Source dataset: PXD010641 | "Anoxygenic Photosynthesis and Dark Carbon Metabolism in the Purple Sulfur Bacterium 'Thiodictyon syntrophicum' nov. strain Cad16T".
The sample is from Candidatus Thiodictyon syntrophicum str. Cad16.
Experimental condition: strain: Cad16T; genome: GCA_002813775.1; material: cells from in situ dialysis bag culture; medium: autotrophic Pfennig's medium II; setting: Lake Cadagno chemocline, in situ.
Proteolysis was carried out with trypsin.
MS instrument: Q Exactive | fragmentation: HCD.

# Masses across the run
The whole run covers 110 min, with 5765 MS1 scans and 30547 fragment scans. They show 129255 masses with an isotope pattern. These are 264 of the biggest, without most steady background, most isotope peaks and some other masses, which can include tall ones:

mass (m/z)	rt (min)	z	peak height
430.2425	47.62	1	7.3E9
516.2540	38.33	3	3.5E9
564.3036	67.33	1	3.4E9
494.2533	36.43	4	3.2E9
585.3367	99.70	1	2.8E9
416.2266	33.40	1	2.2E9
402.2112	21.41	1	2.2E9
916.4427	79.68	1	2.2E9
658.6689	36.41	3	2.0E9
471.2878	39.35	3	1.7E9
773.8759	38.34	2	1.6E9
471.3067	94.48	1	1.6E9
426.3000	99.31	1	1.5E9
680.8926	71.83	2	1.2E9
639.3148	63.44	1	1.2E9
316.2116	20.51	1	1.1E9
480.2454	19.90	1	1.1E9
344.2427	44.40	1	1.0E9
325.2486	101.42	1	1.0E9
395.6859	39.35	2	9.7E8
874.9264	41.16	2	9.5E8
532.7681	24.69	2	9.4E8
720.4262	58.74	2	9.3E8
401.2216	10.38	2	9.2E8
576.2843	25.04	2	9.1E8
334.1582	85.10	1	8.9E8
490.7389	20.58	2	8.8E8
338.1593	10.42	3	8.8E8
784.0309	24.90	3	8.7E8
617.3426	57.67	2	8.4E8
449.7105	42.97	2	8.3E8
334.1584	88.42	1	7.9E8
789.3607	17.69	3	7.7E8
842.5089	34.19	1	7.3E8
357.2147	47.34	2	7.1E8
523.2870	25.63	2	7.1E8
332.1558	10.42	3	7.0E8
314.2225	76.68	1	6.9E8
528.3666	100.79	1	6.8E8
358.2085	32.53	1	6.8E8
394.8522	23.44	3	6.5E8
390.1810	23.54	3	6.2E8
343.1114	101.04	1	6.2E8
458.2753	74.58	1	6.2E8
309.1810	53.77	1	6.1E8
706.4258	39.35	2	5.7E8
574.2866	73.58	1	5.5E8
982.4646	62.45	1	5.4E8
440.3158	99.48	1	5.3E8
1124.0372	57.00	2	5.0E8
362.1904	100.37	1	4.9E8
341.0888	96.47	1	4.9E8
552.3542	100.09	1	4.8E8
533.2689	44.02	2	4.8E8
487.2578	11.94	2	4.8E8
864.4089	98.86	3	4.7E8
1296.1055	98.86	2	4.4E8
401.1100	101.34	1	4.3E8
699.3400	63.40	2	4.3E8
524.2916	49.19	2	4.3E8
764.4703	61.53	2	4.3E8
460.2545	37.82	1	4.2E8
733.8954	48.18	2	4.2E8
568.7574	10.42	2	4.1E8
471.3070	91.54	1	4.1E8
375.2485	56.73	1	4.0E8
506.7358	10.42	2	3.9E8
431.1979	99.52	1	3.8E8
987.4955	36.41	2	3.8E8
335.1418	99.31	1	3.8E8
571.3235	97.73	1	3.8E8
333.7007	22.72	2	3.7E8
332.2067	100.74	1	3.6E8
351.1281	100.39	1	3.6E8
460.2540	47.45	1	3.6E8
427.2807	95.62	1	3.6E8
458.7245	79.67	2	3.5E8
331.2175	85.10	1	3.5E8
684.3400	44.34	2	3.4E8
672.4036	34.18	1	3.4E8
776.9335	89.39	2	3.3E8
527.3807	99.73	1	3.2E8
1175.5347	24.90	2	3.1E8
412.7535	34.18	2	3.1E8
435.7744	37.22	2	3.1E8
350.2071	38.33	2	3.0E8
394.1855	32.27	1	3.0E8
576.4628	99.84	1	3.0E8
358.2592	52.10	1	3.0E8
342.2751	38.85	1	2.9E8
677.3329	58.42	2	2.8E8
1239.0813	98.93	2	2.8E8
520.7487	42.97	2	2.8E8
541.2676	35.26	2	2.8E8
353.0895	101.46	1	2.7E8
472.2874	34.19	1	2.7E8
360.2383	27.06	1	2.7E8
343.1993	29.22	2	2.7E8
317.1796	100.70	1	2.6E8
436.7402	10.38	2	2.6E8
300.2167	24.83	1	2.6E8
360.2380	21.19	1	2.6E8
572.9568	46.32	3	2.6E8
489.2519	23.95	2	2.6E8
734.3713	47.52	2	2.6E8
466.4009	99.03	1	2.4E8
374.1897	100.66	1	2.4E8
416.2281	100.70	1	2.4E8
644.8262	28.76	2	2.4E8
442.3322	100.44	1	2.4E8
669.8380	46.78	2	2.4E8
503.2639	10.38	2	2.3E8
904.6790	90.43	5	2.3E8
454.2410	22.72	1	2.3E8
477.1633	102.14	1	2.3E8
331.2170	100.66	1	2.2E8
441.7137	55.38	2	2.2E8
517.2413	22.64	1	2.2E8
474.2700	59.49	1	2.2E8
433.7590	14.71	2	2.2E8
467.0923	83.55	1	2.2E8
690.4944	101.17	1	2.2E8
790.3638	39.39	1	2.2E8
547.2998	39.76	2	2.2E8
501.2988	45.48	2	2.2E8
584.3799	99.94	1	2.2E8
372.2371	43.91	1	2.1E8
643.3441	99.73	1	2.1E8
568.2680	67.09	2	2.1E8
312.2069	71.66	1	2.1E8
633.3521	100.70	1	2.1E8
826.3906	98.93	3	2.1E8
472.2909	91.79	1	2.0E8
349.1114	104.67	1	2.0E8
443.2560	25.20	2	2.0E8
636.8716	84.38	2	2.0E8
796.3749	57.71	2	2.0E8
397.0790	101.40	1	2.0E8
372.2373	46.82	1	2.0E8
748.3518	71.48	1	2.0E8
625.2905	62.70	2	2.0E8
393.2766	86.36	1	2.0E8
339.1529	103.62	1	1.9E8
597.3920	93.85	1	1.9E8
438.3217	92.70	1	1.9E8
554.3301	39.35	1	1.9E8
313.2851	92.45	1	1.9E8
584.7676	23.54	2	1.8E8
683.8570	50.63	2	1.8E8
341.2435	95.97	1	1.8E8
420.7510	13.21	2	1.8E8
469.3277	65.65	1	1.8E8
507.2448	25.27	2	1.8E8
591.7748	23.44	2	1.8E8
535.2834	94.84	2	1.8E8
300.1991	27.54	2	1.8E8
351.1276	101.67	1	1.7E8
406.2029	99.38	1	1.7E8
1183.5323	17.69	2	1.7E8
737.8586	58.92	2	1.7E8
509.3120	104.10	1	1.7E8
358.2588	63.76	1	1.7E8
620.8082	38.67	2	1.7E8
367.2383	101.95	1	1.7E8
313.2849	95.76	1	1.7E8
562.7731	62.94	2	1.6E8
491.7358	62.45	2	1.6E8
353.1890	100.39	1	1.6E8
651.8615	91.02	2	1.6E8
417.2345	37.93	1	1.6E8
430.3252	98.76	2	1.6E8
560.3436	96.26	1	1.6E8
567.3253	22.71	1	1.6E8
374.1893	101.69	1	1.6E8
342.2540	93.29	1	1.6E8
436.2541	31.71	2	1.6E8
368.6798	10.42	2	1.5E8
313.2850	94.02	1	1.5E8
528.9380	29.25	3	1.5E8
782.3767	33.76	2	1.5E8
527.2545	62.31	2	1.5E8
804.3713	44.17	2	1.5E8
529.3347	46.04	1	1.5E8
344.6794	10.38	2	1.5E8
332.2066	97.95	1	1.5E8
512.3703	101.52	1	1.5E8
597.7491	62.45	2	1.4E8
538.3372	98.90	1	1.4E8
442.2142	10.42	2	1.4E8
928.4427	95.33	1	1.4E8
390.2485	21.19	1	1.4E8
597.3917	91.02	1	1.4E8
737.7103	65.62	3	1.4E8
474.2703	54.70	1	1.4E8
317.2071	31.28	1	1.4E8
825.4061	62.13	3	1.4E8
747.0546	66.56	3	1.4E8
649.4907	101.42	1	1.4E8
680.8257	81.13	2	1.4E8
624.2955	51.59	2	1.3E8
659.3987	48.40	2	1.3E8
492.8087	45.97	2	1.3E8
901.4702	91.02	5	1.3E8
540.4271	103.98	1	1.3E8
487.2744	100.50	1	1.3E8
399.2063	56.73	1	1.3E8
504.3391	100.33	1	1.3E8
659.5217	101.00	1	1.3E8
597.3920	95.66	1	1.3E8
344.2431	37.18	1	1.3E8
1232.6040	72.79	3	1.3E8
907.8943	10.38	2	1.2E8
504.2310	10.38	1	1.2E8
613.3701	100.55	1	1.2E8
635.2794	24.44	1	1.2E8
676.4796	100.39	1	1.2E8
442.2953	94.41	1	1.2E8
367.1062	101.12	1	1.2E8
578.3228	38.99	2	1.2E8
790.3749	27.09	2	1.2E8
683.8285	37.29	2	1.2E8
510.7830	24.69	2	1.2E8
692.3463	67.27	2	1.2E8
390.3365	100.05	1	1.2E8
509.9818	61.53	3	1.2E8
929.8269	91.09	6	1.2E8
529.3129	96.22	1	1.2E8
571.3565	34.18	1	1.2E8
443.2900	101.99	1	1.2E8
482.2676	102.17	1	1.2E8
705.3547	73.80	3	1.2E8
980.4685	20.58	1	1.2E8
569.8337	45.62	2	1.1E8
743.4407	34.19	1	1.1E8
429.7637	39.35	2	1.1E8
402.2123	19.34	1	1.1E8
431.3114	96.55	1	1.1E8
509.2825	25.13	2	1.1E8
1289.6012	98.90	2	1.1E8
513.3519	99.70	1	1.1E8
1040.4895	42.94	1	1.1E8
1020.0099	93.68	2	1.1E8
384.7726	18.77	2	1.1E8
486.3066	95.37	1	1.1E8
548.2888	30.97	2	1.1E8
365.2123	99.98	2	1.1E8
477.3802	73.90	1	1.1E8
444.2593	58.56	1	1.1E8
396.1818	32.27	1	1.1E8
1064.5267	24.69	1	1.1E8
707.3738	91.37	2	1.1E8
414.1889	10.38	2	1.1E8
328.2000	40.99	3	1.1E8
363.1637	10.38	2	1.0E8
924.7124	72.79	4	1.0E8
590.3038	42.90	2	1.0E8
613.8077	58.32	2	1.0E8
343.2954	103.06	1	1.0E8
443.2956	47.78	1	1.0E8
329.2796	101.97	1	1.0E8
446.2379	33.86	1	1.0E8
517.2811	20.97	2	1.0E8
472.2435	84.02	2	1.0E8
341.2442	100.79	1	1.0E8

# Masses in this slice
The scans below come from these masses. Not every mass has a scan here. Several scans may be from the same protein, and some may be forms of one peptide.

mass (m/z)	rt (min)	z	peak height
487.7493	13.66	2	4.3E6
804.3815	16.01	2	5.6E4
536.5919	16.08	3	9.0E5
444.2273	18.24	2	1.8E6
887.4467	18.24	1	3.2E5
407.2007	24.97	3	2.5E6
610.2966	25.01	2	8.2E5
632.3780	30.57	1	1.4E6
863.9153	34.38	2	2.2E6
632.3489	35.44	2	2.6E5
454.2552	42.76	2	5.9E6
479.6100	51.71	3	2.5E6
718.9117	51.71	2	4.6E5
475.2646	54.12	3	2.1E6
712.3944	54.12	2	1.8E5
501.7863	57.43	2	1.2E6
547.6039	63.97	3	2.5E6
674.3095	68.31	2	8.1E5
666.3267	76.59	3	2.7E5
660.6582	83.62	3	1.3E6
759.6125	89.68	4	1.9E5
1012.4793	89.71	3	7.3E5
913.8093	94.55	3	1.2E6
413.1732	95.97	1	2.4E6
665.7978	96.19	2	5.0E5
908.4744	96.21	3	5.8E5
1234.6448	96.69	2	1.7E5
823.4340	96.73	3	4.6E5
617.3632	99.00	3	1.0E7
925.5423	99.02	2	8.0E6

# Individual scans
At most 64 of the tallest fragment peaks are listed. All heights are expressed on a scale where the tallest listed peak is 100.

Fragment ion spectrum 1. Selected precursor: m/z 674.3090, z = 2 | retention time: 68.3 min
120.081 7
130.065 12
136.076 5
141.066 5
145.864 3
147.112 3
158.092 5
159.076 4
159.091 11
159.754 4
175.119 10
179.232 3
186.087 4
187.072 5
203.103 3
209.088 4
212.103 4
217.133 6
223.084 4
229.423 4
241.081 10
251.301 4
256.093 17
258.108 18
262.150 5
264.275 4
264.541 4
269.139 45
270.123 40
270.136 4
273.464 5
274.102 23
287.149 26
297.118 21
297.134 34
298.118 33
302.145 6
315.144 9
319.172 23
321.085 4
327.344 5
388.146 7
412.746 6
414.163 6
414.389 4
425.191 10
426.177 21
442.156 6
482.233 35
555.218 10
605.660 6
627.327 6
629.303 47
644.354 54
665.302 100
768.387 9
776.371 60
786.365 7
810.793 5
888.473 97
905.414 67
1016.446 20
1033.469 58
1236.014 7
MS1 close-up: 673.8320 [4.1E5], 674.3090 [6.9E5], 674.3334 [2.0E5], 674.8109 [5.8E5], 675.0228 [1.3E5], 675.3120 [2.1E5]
Match: QWQEFFYGSR
Certainty: 0.99
Peak annotations: imm(F) (120.081), imm(Y) (136.076), y1-NH3 (158.092), imm(W) (159.091), y1 (175.119), QE internal (258.108), y2 (262.150), a2 (287.149), b2-H2O (297.134), b2-NH3 (298.118), y3-NH3 (302.145), b2 (315.144), y3 (319.172), b3-H2O (425.191), b3-NH3 (426.177), y4 (482.233), b4-NH3 (555.218), y5 (629.303), parent-H2O++ (665.302), y6 (776.371), y7 (905.414), y8-NH3 (1016.446), y8 (1033.469)

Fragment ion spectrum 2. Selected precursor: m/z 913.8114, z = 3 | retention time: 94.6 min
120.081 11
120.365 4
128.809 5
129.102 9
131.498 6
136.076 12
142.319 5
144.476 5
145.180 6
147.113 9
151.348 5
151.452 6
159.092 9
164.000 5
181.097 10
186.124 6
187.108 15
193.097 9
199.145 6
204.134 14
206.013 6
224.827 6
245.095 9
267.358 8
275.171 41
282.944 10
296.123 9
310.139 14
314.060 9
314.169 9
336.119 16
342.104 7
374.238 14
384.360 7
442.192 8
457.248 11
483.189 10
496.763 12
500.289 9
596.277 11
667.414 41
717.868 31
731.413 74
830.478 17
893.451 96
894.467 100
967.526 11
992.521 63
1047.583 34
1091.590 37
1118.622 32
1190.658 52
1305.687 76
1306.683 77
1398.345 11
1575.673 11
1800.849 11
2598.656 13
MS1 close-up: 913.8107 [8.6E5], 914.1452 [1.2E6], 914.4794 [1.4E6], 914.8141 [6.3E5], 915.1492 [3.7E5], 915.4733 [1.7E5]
Match: DRFVFLDVVVDPTENVYPM[Oxidation]IVAGK
Certainty: 0.90
Peak annotations: imm(F) (120.081), y1-H2O (129.102), imm(Y) (136.076), y1 (147.113), y2-H2O (186.124), y2-NH3 (187.108), VV internal (199.145), y2 (204.134), PM[Oxidation] internal (245.095), y3 (275.171), DVV internal (314.169), y4 (374.238), PTEN internal (442.192), PM[Oxidation]IV internal (457.248), b8++ (496.763), y7-CH4SO (667.414), y13++ (717.868), y7 (731.413), y8-CH4SO (830.478), b7 (893.451), b8 (992.521), b9 (1091.590), b10 (1190.658), b11 (1305.687), b11 M+1 (1306.683)

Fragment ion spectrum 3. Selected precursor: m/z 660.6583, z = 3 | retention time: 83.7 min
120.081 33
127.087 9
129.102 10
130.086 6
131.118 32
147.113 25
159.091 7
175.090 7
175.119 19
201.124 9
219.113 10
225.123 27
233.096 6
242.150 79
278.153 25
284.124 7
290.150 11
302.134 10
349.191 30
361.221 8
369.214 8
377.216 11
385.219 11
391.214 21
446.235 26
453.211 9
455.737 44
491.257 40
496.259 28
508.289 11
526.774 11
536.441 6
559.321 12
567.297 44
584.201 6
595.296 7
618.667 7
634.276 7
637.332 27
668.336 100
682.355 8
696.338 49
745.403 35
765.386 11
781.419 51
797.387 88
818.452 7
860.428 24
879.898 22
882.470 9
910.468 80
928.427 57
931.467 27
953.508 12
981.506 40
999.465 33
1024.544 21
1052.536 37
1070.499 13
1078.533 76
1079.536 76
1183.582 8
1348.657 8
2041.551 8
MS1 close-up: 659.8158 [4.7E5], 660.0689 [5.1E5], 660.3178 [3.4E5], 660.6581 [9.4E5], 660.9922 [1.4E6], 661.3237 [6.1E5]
Match: VERPADLEAAMTEAFAMK
Certainty: 0.99
Peak annotations: imm(F) (120.081), y1-H2O (129.102), y1-NH3 (130.086), y1 (147.113), a2 (201.124), AF internal (219.113), MT internal (233.096), y2 (278.153), PAD internal (284.124), AFA internal (290.150), TEA internal (302.134), y3 (349.191), b3 (385.219), b7++ (391.214), b8++ (455.737), b9++ (491.257), y4 (496.259), b10++ (526.774), y5 (567.297), b6 (668.336), y6 (696.338), b7 (781.419), y7 (797.387), a8 (882.470), b8 (910.468), y8 (928.427), a9 (953.508), b9 (981.506), y9 (999.465), a10 (1024.544), b10 (1052.536), y10 (1070.499), b11 (1183.582)
Another precursor seems to contribute: DLSHIEPVDLHDEEEIQEFVSR/4 at m/z 659.82, with y1 (175.119), y3 (361.221), b4 (453.211), y4 (508.289), y5 (637.332), y6 (765.386)

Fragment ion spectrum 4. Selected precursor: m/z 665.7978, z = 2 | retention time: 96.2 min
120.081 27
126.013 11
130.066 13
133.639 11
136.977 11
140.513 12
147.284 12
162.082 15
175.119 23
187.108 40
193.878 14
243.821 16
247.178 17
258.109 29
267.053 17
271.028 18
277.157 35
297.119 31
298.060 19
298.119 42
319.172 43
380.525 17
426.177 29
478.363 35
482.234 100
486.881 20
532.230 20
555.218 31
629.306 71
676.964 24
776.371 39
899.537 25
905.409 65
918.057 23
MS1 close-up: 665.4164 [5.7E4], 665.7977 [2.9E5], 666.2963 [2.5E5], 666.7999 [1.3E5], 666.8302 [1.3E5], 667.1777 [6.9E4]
Against scan 1, the neutral mass is about 17.02 Da lighter. Recurring here: that scan's y1, y3, y4, y5, y6 and y7. Shifted by that mass: that scan's b2 to 298.119.
Match: [Gln->pyro-Glu]-QWQEFFYGSR
Certainty: 0.99
Peak annotations: imm(F) (120.081), y1 (175.119), QE internal (258.109), b2 (298.119), y3 (319.172), b3 (426.177), y4 (482.234), b4 (555.218), y5 (629.306), y6 (776.371), y7 (905.409)

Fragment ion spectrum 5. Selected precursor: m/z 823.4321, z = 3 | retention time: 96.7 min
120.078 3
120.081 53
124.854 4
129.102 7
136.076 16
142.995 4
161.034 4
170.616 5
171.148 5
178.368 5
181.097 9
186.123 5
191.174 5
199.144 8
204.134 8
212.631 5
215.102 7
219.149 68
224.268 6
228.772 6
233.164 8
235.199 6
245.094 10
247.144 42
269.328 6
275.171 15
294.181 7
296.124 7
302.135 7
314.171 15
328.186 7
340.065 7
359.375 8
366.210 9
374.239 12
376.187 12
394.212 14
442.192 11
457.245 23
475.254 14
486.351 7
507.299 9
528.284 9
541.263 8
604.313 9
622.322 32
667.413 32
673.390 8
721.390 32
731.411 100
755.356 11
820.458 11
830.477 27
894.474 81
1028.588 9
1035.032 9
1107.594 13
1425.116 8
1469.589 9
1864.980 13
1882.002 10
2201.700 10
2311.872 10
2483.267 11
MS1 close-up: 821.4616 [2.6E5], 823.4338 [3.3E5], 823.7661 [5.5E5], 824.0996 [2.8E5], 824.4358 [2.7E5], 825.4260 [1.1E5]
Against scan 2, this peptide measures about 271.14 Da lighter. Recurring here: that scan's y2, y3, y4 and y7. Moved by the same mass: that scan's b7 to 622.322 (b5 here), b8 to 721.390 (b6 here), b9 to 820.458 (b7 here).
Match: FVFLDVVVDPTENVYPM[Oxidation]IVAGK
Certainty: 0.99
Peak annotations: imm(F) (120.081), y1-H2O (129.102), imm(Y) (136.076), VV-CO internal (171.148), y2-H2O (186.123), VV internal (199.144), y2 (204.134), DV internal (215.102), a2 (219.149), PM[Oxidation] internal (245.094), b2 (247.144), y3 (275.171), DVV internal (314.171), LDV internal (328.186), y7++ (366.210), y4 (374.239), FLD internal (376.187), b3 (394.212), PTEN internal (442.192), PM[Oxidation]IV internal (457.245), VFLD internal (475.254), b4 (507.299), PM[Oxidation]IVA internal (528.284), PTENV internal (541.263), b5-H2O (604.313), b5 (622.322), y7-CH4SO (667.413), b6 (721.390), y7 (731.411), b7 (820.458), y8-CH4SO (830.477), y8 (894.474), y10 (1107.594)

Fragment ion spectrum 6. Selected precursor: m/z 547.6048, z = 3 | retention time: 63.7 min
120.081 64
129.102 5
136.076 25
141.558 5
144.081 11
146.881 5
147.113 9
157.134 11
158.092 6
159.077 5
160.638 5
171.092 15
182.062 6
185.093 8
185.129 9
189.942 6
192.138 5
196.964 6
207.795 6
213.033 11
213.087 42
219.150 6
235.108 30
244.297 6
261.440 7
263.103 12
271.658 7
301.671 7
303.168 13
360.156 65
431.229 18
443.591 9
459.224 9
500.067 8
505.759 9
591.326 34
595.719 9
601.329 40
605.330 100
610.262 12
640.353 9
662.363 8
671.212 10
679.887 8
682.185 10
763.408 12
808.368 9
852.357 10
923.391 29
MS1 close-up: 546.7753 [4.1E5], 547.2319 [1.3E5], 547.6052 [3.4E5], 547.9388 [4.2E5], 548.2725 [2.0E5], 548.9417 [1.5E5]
Match: YSHSYVDALPDFVK
Certainty: 0.55
Alternatives: none of these - 0.45
Peak annotations: imm(F) (120.081), y1-H2O (129.102), imm(Y) (136.076), y1 (147.113), AL-CO internal (157.134), PD-CO internal (185.093), AL internal (185.129), PD internal (213.087), DF-CO internal (235.108), DF internal (263.103), y5++ (303.168), PDF internal (360.156), PDFV internal (459.224), y5 (605.330), b7 (852.357), b8 (923.391)

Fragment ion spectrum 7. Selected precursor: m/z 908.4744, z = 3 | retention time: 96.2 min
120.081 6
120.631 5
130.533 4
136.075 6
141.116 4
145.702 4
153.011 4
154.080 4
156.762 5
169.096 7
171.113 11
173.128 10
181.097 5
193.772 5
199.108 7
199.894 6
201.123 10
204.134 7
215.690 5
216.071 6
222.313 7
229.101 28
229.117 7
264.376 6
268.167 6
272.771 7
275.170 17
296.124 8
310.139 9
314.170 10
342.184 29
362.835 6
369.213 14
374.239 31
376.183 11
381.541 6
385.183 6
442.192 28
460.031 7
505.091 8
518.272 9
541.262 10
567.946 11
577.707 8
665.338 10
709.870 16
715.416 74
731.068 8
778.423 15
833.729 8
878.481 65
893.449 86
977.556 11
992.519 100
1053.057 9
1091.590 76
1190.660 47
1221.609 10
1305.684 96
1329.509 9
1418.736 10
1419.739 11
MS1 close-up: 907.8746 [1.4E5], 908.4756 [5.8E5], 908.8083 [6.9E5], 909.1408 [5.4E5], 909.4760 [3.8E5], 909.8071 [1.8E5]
Relative to scan 2, this peptide measures about 16.01 Da lighter. The peaks in common include scan 2's b7, b8, b9, b10, b11, y2, y3 and y4. Moved by the same mass, divided by the ion's charge: that scan's y7 to 715.416, y13++ to 709.870.
Match: DRFVFLDVVVDPTENVYPMIVAGK
Certainty: 0.99
Peak annotations: imm(F) (120.081), imm(Y) (136.075), VA internal (171.113), PT-H2O internal (181.097), PT internal (199.108), LD-CO internal (201.123), y2 (204.134), PM internal (229.101), LD internal (229.117), y3 (275.170), DVV internal (314.170), PMI internal (342.184), y4 (374.239), FLD internal (376.183), PTEN internal (442.192), b4 (518.272), PTENV internal (541.262), b5 (665.338), y13++ (709.870), y7 (715.416), b6 (778.423), y8 (878.481), b7 (893.449), y9 (977.556), b8 (992.519), b9 (1091.590), b10 (1190.660), b11 (1305.684), y13 (1418.736), y13 M+1 (1419.739)

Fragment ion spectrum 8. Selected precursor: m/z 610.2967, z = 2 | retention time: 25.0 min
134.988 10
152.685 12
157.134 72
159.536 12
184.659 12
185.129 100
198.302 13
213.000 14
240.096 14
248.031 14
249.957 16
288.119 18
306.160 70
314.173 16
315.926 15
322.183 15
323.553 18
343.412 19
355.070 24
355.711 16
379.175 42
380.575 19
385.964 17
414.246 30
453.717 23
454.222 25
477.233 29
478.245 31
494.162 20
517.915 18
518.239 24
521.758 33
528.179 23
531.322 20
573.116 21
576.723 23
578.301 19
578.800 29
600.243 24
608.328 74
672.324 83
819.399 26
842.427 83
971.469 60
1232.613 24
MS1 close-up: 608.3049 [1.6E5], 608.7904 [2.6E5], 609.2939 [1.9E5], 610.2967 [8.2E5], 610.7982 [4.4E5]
Match: LAESFGHVGM[Oxidation]R
Certainty: 0.99
Peak annotations: a2 (157.134), b2 (185.129), AES internal (288.119), b3 (314.173), y3 (379.175), y4-CH4SO (414.246), y8++ (453.717), y8++ M+1 (454.222), y4 (478.245), y9++ (518.239), parent-CH4SO++ (578.301), y6-CH4SO (608.328), y6 (672.324), y7 (819.399), y8-CH4SO (842.427), y9-CH4SO (971.469)

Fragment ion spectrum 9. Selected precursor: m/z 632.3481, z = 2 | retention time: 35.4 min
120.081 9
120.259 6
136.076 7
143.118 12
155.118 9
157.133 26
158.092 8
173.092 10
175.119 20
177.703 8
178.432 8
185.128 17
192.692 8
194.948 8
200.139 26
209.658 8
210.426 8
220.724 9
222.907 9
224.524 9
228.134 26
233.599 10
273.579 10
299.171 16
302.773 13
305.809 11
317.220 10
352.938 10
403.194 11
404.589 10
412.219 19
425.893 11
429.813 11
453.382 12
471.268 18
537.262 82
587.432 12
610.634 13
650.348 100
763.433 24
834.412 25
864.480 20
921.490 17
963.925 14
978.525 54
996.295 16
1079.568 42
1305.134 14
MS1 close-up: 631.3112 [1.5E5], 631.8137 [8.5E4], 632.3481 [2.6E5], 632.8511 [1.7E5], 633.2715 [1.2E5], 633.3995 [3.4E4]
Match: LATGGTIISSTSR
Certainty: 0.99
Peak annotations: a2 (157.133), y1-NH3 (158.092), AT internal (173.092), y1 (175.119), b2 (185.128), y5 (537.262), y6 (650.348), y7 (763.433), y8 (864.480), y9 (921.490), y10 (978.525), y11 (1079.568)

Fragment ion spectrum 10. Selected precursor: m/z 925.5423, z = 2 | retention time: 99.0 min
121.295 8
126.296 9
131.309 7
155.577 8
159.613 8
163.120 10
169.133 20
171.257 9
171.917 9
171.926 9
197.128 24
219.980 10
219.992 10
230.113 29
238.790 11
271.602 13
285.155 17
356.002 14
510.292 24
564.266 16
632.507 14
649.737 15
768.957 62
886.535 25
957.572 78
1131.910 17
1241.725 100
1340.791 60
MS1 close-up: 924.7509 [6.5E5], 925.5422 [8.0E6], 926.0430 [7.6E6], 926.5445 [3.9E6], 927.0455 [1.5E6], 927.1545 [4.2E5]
Match: VDVPVVGQVASVLAELVR
Certainty: 0.90
Peak annotations: VP-CO internal (169.133), VP internal (197.128), VGQ internal (285.155), b5 (510.292), y15++ (768.957), y8 (886.535), y9 (957.572), y12 (1241.725), y13 (1340.791)

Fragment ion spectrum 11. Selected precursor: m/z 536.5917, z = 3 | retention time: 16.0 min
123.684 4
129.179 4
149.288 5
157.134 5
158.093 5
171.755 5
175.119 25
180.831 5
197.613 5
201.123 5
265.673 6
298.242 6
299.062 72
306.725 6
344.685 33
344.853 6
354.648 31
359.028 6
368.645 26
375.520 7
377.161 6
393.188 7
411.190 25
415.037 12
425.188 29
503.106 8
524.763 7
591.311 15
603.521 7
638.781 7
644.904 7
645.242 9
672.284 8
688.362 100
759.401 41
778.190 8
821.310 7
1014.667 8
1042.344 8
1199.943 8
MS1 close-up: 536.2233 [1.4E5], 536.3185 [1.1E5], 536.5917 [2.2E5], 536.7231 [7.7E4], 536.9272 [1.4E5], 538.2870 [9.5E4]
Match: GQHEM[Oxidation]HLAPSLSER
Certainty: 0.90
Peak annotations: a2 (158.093), y1 (175.119), SL internal (201.123), y6++ (344.685), b6++ (368.645), b7++ (425.188), y5 (591.311), b6-CH4SO (672.284), y6 (688.362), y7 (759.401)

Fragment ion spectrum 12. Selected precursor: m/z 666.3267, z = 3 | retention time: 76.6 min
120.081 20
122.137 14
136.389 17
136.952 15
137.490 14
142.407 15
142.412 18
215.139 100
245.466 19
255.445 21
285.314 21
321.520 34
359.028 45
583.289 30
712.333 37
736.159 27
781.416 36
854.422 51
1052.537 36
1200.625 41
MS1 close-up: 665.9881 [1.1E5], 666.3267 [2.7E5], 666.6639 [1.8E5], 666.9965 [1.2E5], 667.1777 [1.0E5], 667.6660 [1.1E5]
Match: VERPADLEAAMTEAFAM[Oxidation]K at M+1
Certainty: 0.60
Alternatives: none of these - 0.40
Peak annotations: imm(F) (120.081), y5 (583.289), y6 (712.333), b7 (781.416), b10 (1052.537)

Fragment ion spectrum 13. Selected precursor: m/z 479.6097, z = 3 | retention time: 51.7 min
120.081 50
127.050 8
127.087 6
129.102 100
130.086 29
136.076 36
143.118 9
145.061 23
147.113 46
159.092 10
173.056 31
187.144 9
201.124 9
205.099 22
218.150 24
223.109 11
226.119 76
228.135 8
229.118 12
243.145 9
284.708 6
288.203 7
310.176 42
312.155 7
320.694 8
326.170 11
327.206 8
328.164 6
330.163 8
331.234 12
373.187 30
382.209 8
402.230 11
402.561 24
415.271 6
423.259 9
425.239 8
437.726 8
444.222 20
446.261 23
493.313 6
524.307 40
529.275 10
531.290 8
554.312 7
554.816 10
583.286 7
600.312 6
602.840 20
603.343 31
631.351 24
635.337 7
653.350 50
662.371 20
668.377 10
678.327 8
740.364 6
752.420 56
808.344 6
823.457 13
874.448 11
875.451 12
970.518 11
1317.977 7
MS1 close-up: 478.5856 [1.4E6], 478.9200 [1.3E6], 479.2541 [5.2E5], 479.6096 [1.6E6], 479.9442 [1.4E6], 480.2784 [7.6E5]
Match: IKPQFAVETLYK
Certainty: 0.99
Peak annotations: imm(F) (120.081), y1-H2O (129.102), y1-NH3 (130.086), imm(Y) (136.076), y1 (147.113), y2 (310.176), VET-H2O internal (312.155), VET internal (330.163), PQF internal (373.187), y3 (423.259), PQFA internal (444.222), y4 (524.307), y5-H2O (635.337), y5 (653.350), y11++ (662.371), b6-NH3 (668.377), y6 (752.420), y7 (823.457), y8 (970.518)

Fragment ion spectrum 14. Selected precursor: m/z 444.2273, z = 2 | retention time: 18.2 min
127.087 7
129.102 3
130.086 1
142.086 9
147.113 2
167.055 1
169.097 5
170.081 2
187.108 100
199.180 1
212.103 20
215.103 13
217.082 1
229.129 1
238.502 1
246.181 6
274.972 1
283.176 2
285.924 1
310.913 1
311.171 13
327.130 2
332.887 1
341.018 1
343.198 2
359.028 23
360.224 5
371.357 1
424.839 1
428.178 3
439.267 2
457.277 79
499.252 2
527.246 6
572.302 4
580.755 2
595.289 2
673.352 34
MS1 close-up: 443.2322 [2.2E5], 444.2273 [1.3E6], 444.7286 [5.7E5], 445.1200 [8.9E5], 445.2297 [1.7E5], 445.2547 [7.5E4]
Match: DVTDPNVK
Certainty: 0.99
Peak annotations: y1-H2O (129.102), y1-NH3 (130.086), y1 (147.113), a2 (187.108), PN internal (212.103), b2 (215.103), TD internal (217.082), y2 (246.181), PNV internal (311.171), DPN internal (327.130), y3-NH3 (343.198), y3 (360.224), TDPN internal (428.178), y4-H2O (439.267), y4 (457.277), y5 (572.302), y6 (673.352)

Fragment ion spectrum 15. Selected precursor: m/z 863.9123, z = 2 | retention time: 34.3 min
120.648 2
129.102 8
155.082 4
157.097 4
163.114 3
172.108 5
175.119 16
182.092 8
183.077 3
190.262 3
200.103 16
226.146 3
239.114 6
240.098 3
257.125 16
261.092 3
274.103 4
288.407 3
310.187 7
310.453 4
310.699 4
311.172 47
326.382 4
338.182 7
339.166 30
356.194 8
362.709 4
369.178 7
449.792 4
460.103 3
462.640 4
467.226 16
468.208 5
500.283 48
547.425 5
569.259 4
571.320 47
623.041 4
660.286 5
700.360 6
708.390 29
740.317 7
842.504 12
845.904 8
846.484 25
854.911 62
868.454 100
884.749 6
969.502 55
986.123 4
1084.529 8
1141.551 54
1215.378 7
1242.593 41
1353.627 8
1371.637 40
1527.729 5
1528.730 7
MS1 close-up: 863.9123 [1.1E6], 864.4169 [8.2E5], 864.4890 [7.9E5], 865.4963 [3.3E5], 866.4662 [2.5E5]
Match: QAGVETGDTPAEAPVER
Certainty: 0.90
Peak annotations: GV-CO internal (129.102), GV internal (157.097), a2 (172.108), y1 (175.119), b2-H2O (182.092), b2-NH3 (183.077), b2 (200.103), b3-H2O (239.114), b3-NH3 (240.098), b3 (257.125), TGD internal (274.103), b4-H2O (338.182), b4-NH3 (339.166), b4 (356.194), PAEA internal (369.178), b5-H2O (467.226), b5-NH3 (468.208), y4 (500.283), b6-NH3 (569.259), y5 (571.320), y6 (700.360), b8-H2O (740.317), parent-H2O++ (854.911), y8 (868.454), y9 (969.502), y10 (1084.529), y11 (1141.551), y12 (1242.593), y13-H2O (1353.627), y13 (1371.637), y15 (1527.729), y15 M+1 (1528.730)

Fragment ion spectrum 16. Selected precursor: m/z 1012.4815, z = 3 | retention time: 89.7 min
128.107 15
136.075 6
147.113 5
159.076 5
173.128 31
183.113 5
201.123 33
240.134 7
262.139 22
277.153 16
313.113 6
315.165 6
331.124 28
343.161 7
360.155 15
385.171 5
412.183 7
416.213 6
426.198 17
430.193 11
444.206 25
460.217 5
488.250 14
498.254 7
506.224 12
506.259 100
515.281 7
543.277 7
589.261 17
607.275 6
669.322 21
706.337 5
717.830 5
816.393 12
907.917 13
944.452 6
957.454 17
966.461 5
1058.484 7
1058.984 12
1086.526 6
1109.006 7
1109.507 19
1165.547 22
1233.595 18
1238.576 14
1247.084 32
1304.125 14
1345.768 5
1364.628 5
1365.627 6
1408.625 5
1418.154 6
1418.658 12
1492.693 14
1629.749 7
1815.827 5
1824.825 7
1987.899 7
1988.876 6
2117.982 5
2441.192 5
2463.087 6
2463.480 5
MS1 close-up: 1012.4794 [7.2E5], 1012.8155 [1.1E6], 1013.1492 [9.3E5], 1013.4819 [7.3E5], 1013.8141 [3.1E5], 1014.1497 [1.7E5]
Match: VTGGDLYLTSDVGQHQMFAAQFYPFDK
Certainty: 0.99
Peak annotations: imm(Y) (136.075), y1 (147.113), TG internal (159.076), a2 (173.128), b2-H2O (183.113), b2 (201.123), b3-H2O (240.134), y2 (262.139), LY internal (277.153), b4 (315.165), TGGD internal (331.124), GGDL internal (343.161), PFD internal (360.155), b5-H2O (412.183), b5 (430.193), y4-H2O (488.250), y4 (506.259), a6 (515.281), b6 (543.277), y5 (669.322), b7 (706.337), y6 (816.393), y15++ (907.917), y7 (944.452), y16++ (957.454), y18++ (1058.484), y18++ M+1 (1058.984), y9 (1086.526), y19++ (1109.006), y20++ (1165.547), y10 (1233.595), y21-NH3++ (1238.576), y21++ (1247.084), y11 (1364.628), y11 M+1 (1365.627), y25++ (1418.154), y25++ M+1 (1418.658), y12 (1492.693), y13 (1629.749)

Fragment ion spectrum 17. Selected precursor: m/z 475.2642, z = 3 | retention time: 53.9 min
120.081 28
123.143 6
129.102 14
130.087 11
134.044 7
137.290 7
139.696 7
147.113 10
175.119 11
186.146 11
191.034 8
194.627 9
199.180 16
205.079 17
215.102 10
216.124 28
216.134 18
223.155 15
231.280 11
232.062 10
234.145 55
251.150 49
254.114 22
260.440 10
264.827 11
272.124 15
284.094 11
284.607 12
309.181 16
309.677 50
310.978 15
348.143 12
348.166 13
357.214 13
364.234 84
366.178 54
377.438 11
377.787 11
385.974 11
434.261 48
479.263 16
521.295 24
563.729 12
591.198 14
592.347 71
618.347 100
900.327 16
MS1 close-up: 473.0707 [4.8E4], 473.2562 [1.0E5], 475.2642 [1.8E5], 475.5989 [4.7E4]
Match: IIHIDVDPSSISK
Certainty: 0.98
Peak annotations: y1-H2O (129.102), y1-NH3 (130.087), y1 (147.113), a2 (199.180), DV internal (215.102), y2-H2O (216.134), IH-CO internal (223.155), y2 (234.145), IH internal (251.150), PSS-H2O internal (254.114), PSS internal (272.124), y6++ (309.677), b3 (364.234), HID internal (366.178), y4 (434.261), IHID internal (479.263), y5 (521.295), b5 (592.347), y6 (618.347)

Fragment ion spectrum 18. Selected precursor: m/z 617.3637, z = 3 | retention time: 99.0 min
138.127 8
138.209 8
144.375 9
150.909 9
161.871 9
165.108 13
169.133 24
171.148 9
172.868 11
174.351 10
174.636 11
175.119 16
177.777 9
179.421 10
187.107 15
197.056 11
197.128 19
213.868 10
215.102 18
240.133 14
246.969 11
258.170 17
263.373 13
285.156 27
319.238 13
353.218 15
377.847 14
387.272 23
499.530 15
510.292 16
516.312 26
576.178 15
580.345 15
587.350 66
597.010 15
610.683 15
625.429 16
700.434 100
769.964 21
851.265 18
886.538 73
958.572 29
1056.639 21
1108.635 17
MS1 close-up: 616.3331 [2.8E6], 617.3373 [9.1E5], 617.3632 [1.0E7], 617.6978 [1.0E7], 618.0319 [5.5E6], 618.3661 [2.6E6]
Match: VDVPVVGQVASVLAELVR
Certainty: 0.99
Peak annotations: VP-CO internal (169.133), y1 (175.119), a2 (187.107), VP internal (197.128), b2 (215.102), VGQ internal (285.156), PVVG internal (353.218), y3 (387.272), b5 (510.292), y4 (516.312), PVVGQV internal (580.345), y5 (587.350), y6 (700.434), y8 (886.538), y10 (1056.639)

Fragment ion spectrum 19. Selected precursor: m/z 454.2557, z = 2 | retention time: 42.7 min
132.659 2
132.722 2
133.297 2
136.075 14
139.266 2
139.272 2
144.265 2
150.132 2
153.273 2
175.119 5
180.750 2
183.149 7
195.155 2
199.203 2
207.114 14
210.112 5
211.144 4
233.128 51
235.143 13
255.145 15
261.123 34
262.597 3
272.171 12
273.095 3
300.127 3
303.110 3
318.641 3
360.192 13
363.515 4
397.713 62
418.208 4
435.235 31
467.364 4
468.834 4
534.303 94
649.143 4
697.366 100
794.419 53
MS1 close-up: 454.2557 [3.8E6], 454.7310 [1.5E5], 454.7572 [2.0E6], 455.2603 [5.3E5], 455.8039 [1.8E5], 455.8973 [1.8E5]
Match: IPYVYPR
Certainty: 0.99
Peak annotations: imm(Y) (136.075), y1 (175.119), a2 (183.149), b2 (211.144), PY-CO internal (233.128), y2-NH3 (255.145), PY internal (261.123), y2 (272.171), PYV internal (360.192), y6++ (397.713), y3-NH3 (418.208), y3 (435.235), y4 (534.303), y5 (697.366), y6 (794.419)

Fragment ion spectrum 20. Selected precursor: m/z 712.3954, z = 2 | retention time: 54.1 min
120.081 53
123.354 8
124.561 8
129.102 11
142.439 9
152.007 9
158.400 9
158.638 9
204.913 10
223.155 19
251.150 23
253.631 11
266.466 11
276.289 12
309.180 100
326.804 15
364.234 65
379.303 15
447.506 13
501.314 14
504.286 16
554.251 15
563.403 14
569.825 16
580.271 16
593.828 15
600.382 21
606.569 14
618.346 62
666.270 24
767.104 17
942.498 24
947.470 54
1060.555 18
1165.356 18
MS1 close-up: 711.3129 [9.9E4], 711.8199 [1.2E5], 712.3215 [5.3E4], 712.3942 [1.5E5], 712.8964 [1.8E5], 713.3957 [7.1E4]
Match: IIHIDVDPSSISK
Certainty: 0.90
Peak annotations: y1-H2O (129.102), b3 (364.234), y6 (618.346), y9 (947.470), y10 (1060.555)

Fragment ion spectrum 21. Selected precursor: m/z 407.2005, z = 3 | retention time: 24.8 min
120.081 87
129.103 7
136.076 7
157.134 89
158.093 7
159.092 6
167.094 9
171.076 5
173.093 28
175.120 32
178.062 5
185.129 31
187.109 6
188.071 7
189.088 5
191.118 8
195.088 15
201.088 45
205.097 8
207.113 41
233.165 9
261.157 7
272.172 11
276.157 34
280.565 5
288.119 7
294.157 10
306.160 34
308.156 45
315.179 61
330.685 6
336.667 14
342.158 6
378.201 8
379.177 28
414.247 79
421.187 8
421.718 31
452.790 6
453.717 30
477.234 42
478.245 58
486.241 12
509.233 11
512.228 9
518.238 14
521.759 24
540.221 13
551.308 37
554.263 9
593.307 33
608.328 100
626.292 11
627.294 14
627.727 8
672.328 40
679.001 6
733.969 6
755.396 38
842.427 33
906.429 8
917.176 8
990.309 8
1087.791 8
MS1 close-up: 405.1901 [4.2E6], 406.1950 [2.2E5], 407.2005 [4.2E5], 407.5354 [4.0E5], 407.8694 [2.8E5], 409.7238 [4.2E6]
Same neutral mass as scan 8, at another charge and at about the same time. Shared peaks include that scan's b2, y3, y4, y6, y8++ and y9++.
Match: LAESFGHVGM[Oxidation]R
Certainty: 0.99
Peak annotations: imm(F) (120.081), a2 (157.134), y1-NH3 (158.093), y1 (175.120), b2 (185.129), y5-CH4SO++ (276.157), AES internal (288.119), GHV internal (294.157), y5++ (308.156), y3-CH4SO (315.179), y6++ (336.667), FGH internal (342.158), y3 (379.177), y4-CH4SO (414.247), y8-CH4SO++ (421.718), y8++ (453.717), y4 (478.245), y9-CH4SO++ (486.241), y9-H2O++ (509.233), y9++ (518.238), y5-CH4SO (551.308), y6-CH4SO (608.328), y6 (672.328), y7-CH4SO (755.396), y8-CH4SO (842.427), y8 (906.429)

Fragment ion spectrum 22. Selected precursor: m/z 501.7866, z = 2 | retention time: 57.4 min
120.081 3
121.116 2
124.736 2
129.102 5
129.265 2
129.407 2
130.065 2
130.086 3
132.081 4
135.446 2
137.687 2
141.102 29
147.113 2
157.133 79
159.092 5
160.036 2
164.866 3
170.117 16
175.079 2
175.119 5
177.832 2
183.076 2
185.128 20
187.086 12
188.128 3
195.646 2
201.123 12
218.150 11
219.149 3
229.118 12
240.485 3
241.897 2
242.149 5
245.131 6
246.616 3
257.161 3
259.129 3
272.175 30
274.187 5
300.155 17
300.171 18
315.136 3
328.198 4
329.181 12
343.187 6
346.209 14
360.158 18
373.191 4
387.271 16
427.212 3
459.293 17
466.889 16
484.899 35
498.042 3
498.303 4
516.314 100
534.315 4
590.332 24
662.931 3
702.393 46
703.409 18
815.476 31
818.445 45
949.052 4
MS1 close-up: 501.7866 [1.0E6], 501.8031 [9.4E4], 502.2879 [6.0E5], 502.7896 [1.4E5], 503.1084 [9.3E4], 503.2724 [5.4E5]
Match: ALDLMLQAK
Certainty: 0.99
Peak annotations: y1-H2O (129.102), y1-NH3 (130.086), y1 (147.113), a2 (157.133), b2 (185.128), y2-NH3 (201.123), y2 (218.150), b3 (300.155), y3-H2O (328.198), y3-NH3 (329.181), y3 (346.209), DLM internal (360.158), MLQ internal (373.191), y4 (459.293), y5 (590.332), y7 (818.445)

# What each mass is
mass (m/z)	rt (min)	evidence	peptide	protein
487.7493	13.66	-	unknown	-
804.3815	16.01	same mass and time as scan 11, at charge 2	GQHEM[Oxidation]HLAPSLSER	Acetolactate synthase (A0A2K8UH91)
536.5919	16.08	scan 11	GQHEM[Oxidation]HLAPSLSER	Acetolactate synthase (A0A2K8UH91)
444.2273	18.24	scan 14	DVTDPNVK	Acetolactate synthase (A0A2K8UH91)
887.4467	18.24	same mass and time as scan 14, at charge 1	DVTDPNVK	Acetolactate synthase (A0A2K8UH91)
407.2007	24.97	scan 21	LAESFGHVGM[Oxidation]R	Acetolactate synthase (A0A2K8UH91)
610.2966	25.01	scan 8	LAESFGHVGM[Oxidation]R	Acetolactate synthase (A0A2K8UH91)
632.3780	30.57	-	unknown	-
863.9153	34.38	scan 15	QAGVETGDTPAEAPVER	Regulator (A0A2K8UC16)
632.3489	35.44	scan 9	LATGGTIISSTSR	Regulator (A0A2K8UC16)
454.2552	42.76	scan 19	IPYVYPR	Acetolactate synthase (A0A2K8UH91)
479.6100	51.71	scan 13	IKPQFAVETLYK	Acetolactate synthase (A0A2K8UH91)
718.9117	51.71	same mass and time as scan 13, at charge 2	IKPQFAVETLYK	Acetolactate synthase (A0A2K8UH91)
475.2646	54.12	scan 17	IIHIDVDPSSISK	Acetolactate synthase (A0A2K8UH91)
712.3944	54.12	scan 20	IIHIDVDPSSISK	Acetolactate synthase (A0A2K8UH91)
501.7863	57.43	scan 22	ALDLMLQAK	Acetolactate synthase (A0A2K8UH91)
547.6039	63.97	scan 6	YSHSYVDALPDFVK (uncertain)	Acetolactate synthase (A0A2K8UH91), if the peptide is right
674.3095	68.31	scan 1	QWQEFFYGSR	Acetolactate synthase (A0A2K8UH91)
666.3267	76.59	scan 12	VERPADLEAAMTEAFAM[Oxidation]K at M+1 (uncertain)	Acetolactate synthase (A0A2K8UH91), if the peptide is right
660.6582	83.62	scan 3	VERPADLEAAMTEAFAMK	Acetolactate synthase (A0A2K8UH91)
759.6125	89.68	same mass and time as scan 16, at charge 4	VTGGDLYLTSDVGQHQMFAAQFYPFDK	Acetolactate synthase (A0A2K8UH91)
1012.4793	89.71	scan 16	VTGGDLYLTSDVGQHQMFAAQFYPFDK	Acetolactate synthase (A0A2K8UH91)
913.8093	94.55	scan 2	DRFVFLDVVVDPTENVYPM[Oxidation]IVAGK	Acetolactate synthase (A0A2K8UH91)
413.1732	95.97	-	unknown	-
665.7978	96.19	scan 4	[Gln->pyro-Glu]-QWQEFFYGSR	Acetolactate synthase (A0A2K8UH91)
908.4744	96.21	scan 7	DRFVFLDVVVDPTENVYPMIVAGK	Acetolactate synthase (A0A2K8UH91)
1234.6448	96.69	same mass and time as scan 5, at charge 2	FVFLDVVVDPTENVYPM[Oxidation]IVAGK	Acetolactate synthase (A0A2K8UH91)
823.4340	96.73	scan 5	FVFLDVVVDPTENVYPM[Oxidation]IVAGK	Acetolactate synthase (A0A2K8UH91)
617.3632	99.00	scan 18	VDVPVVGQVASVLAELVR	Acetolactate synthase (A0A2K8UH91)
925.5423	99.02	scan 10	VDVPVVGQVASVLAELVR	Acetolactate synthase (A0A2K8UH91)

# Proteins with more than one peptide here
- Scans 1, 2, 3, 4, 5, 7, 8, 10, 11, 13, 14, 16, 17, 18, 19, 20, 21 and 22: 13 peptides of Acetolactate synthase (THSYN_25725, A0A2K8UH91, Candidatus Thiodictyon). These scans cover residues 163-177, 198-206, 299-311, 315-332, 371-409, 482-491 and 506-572 of its 575 residues. Scans 6 and 12 may belong here too.
- Scans 9 and 15: 2 peptides of Regulator (THSYN_20720, A0A2K8UC16, Candidatus Thiodictyon). These scans cover residues 34-63 of its 87 residues.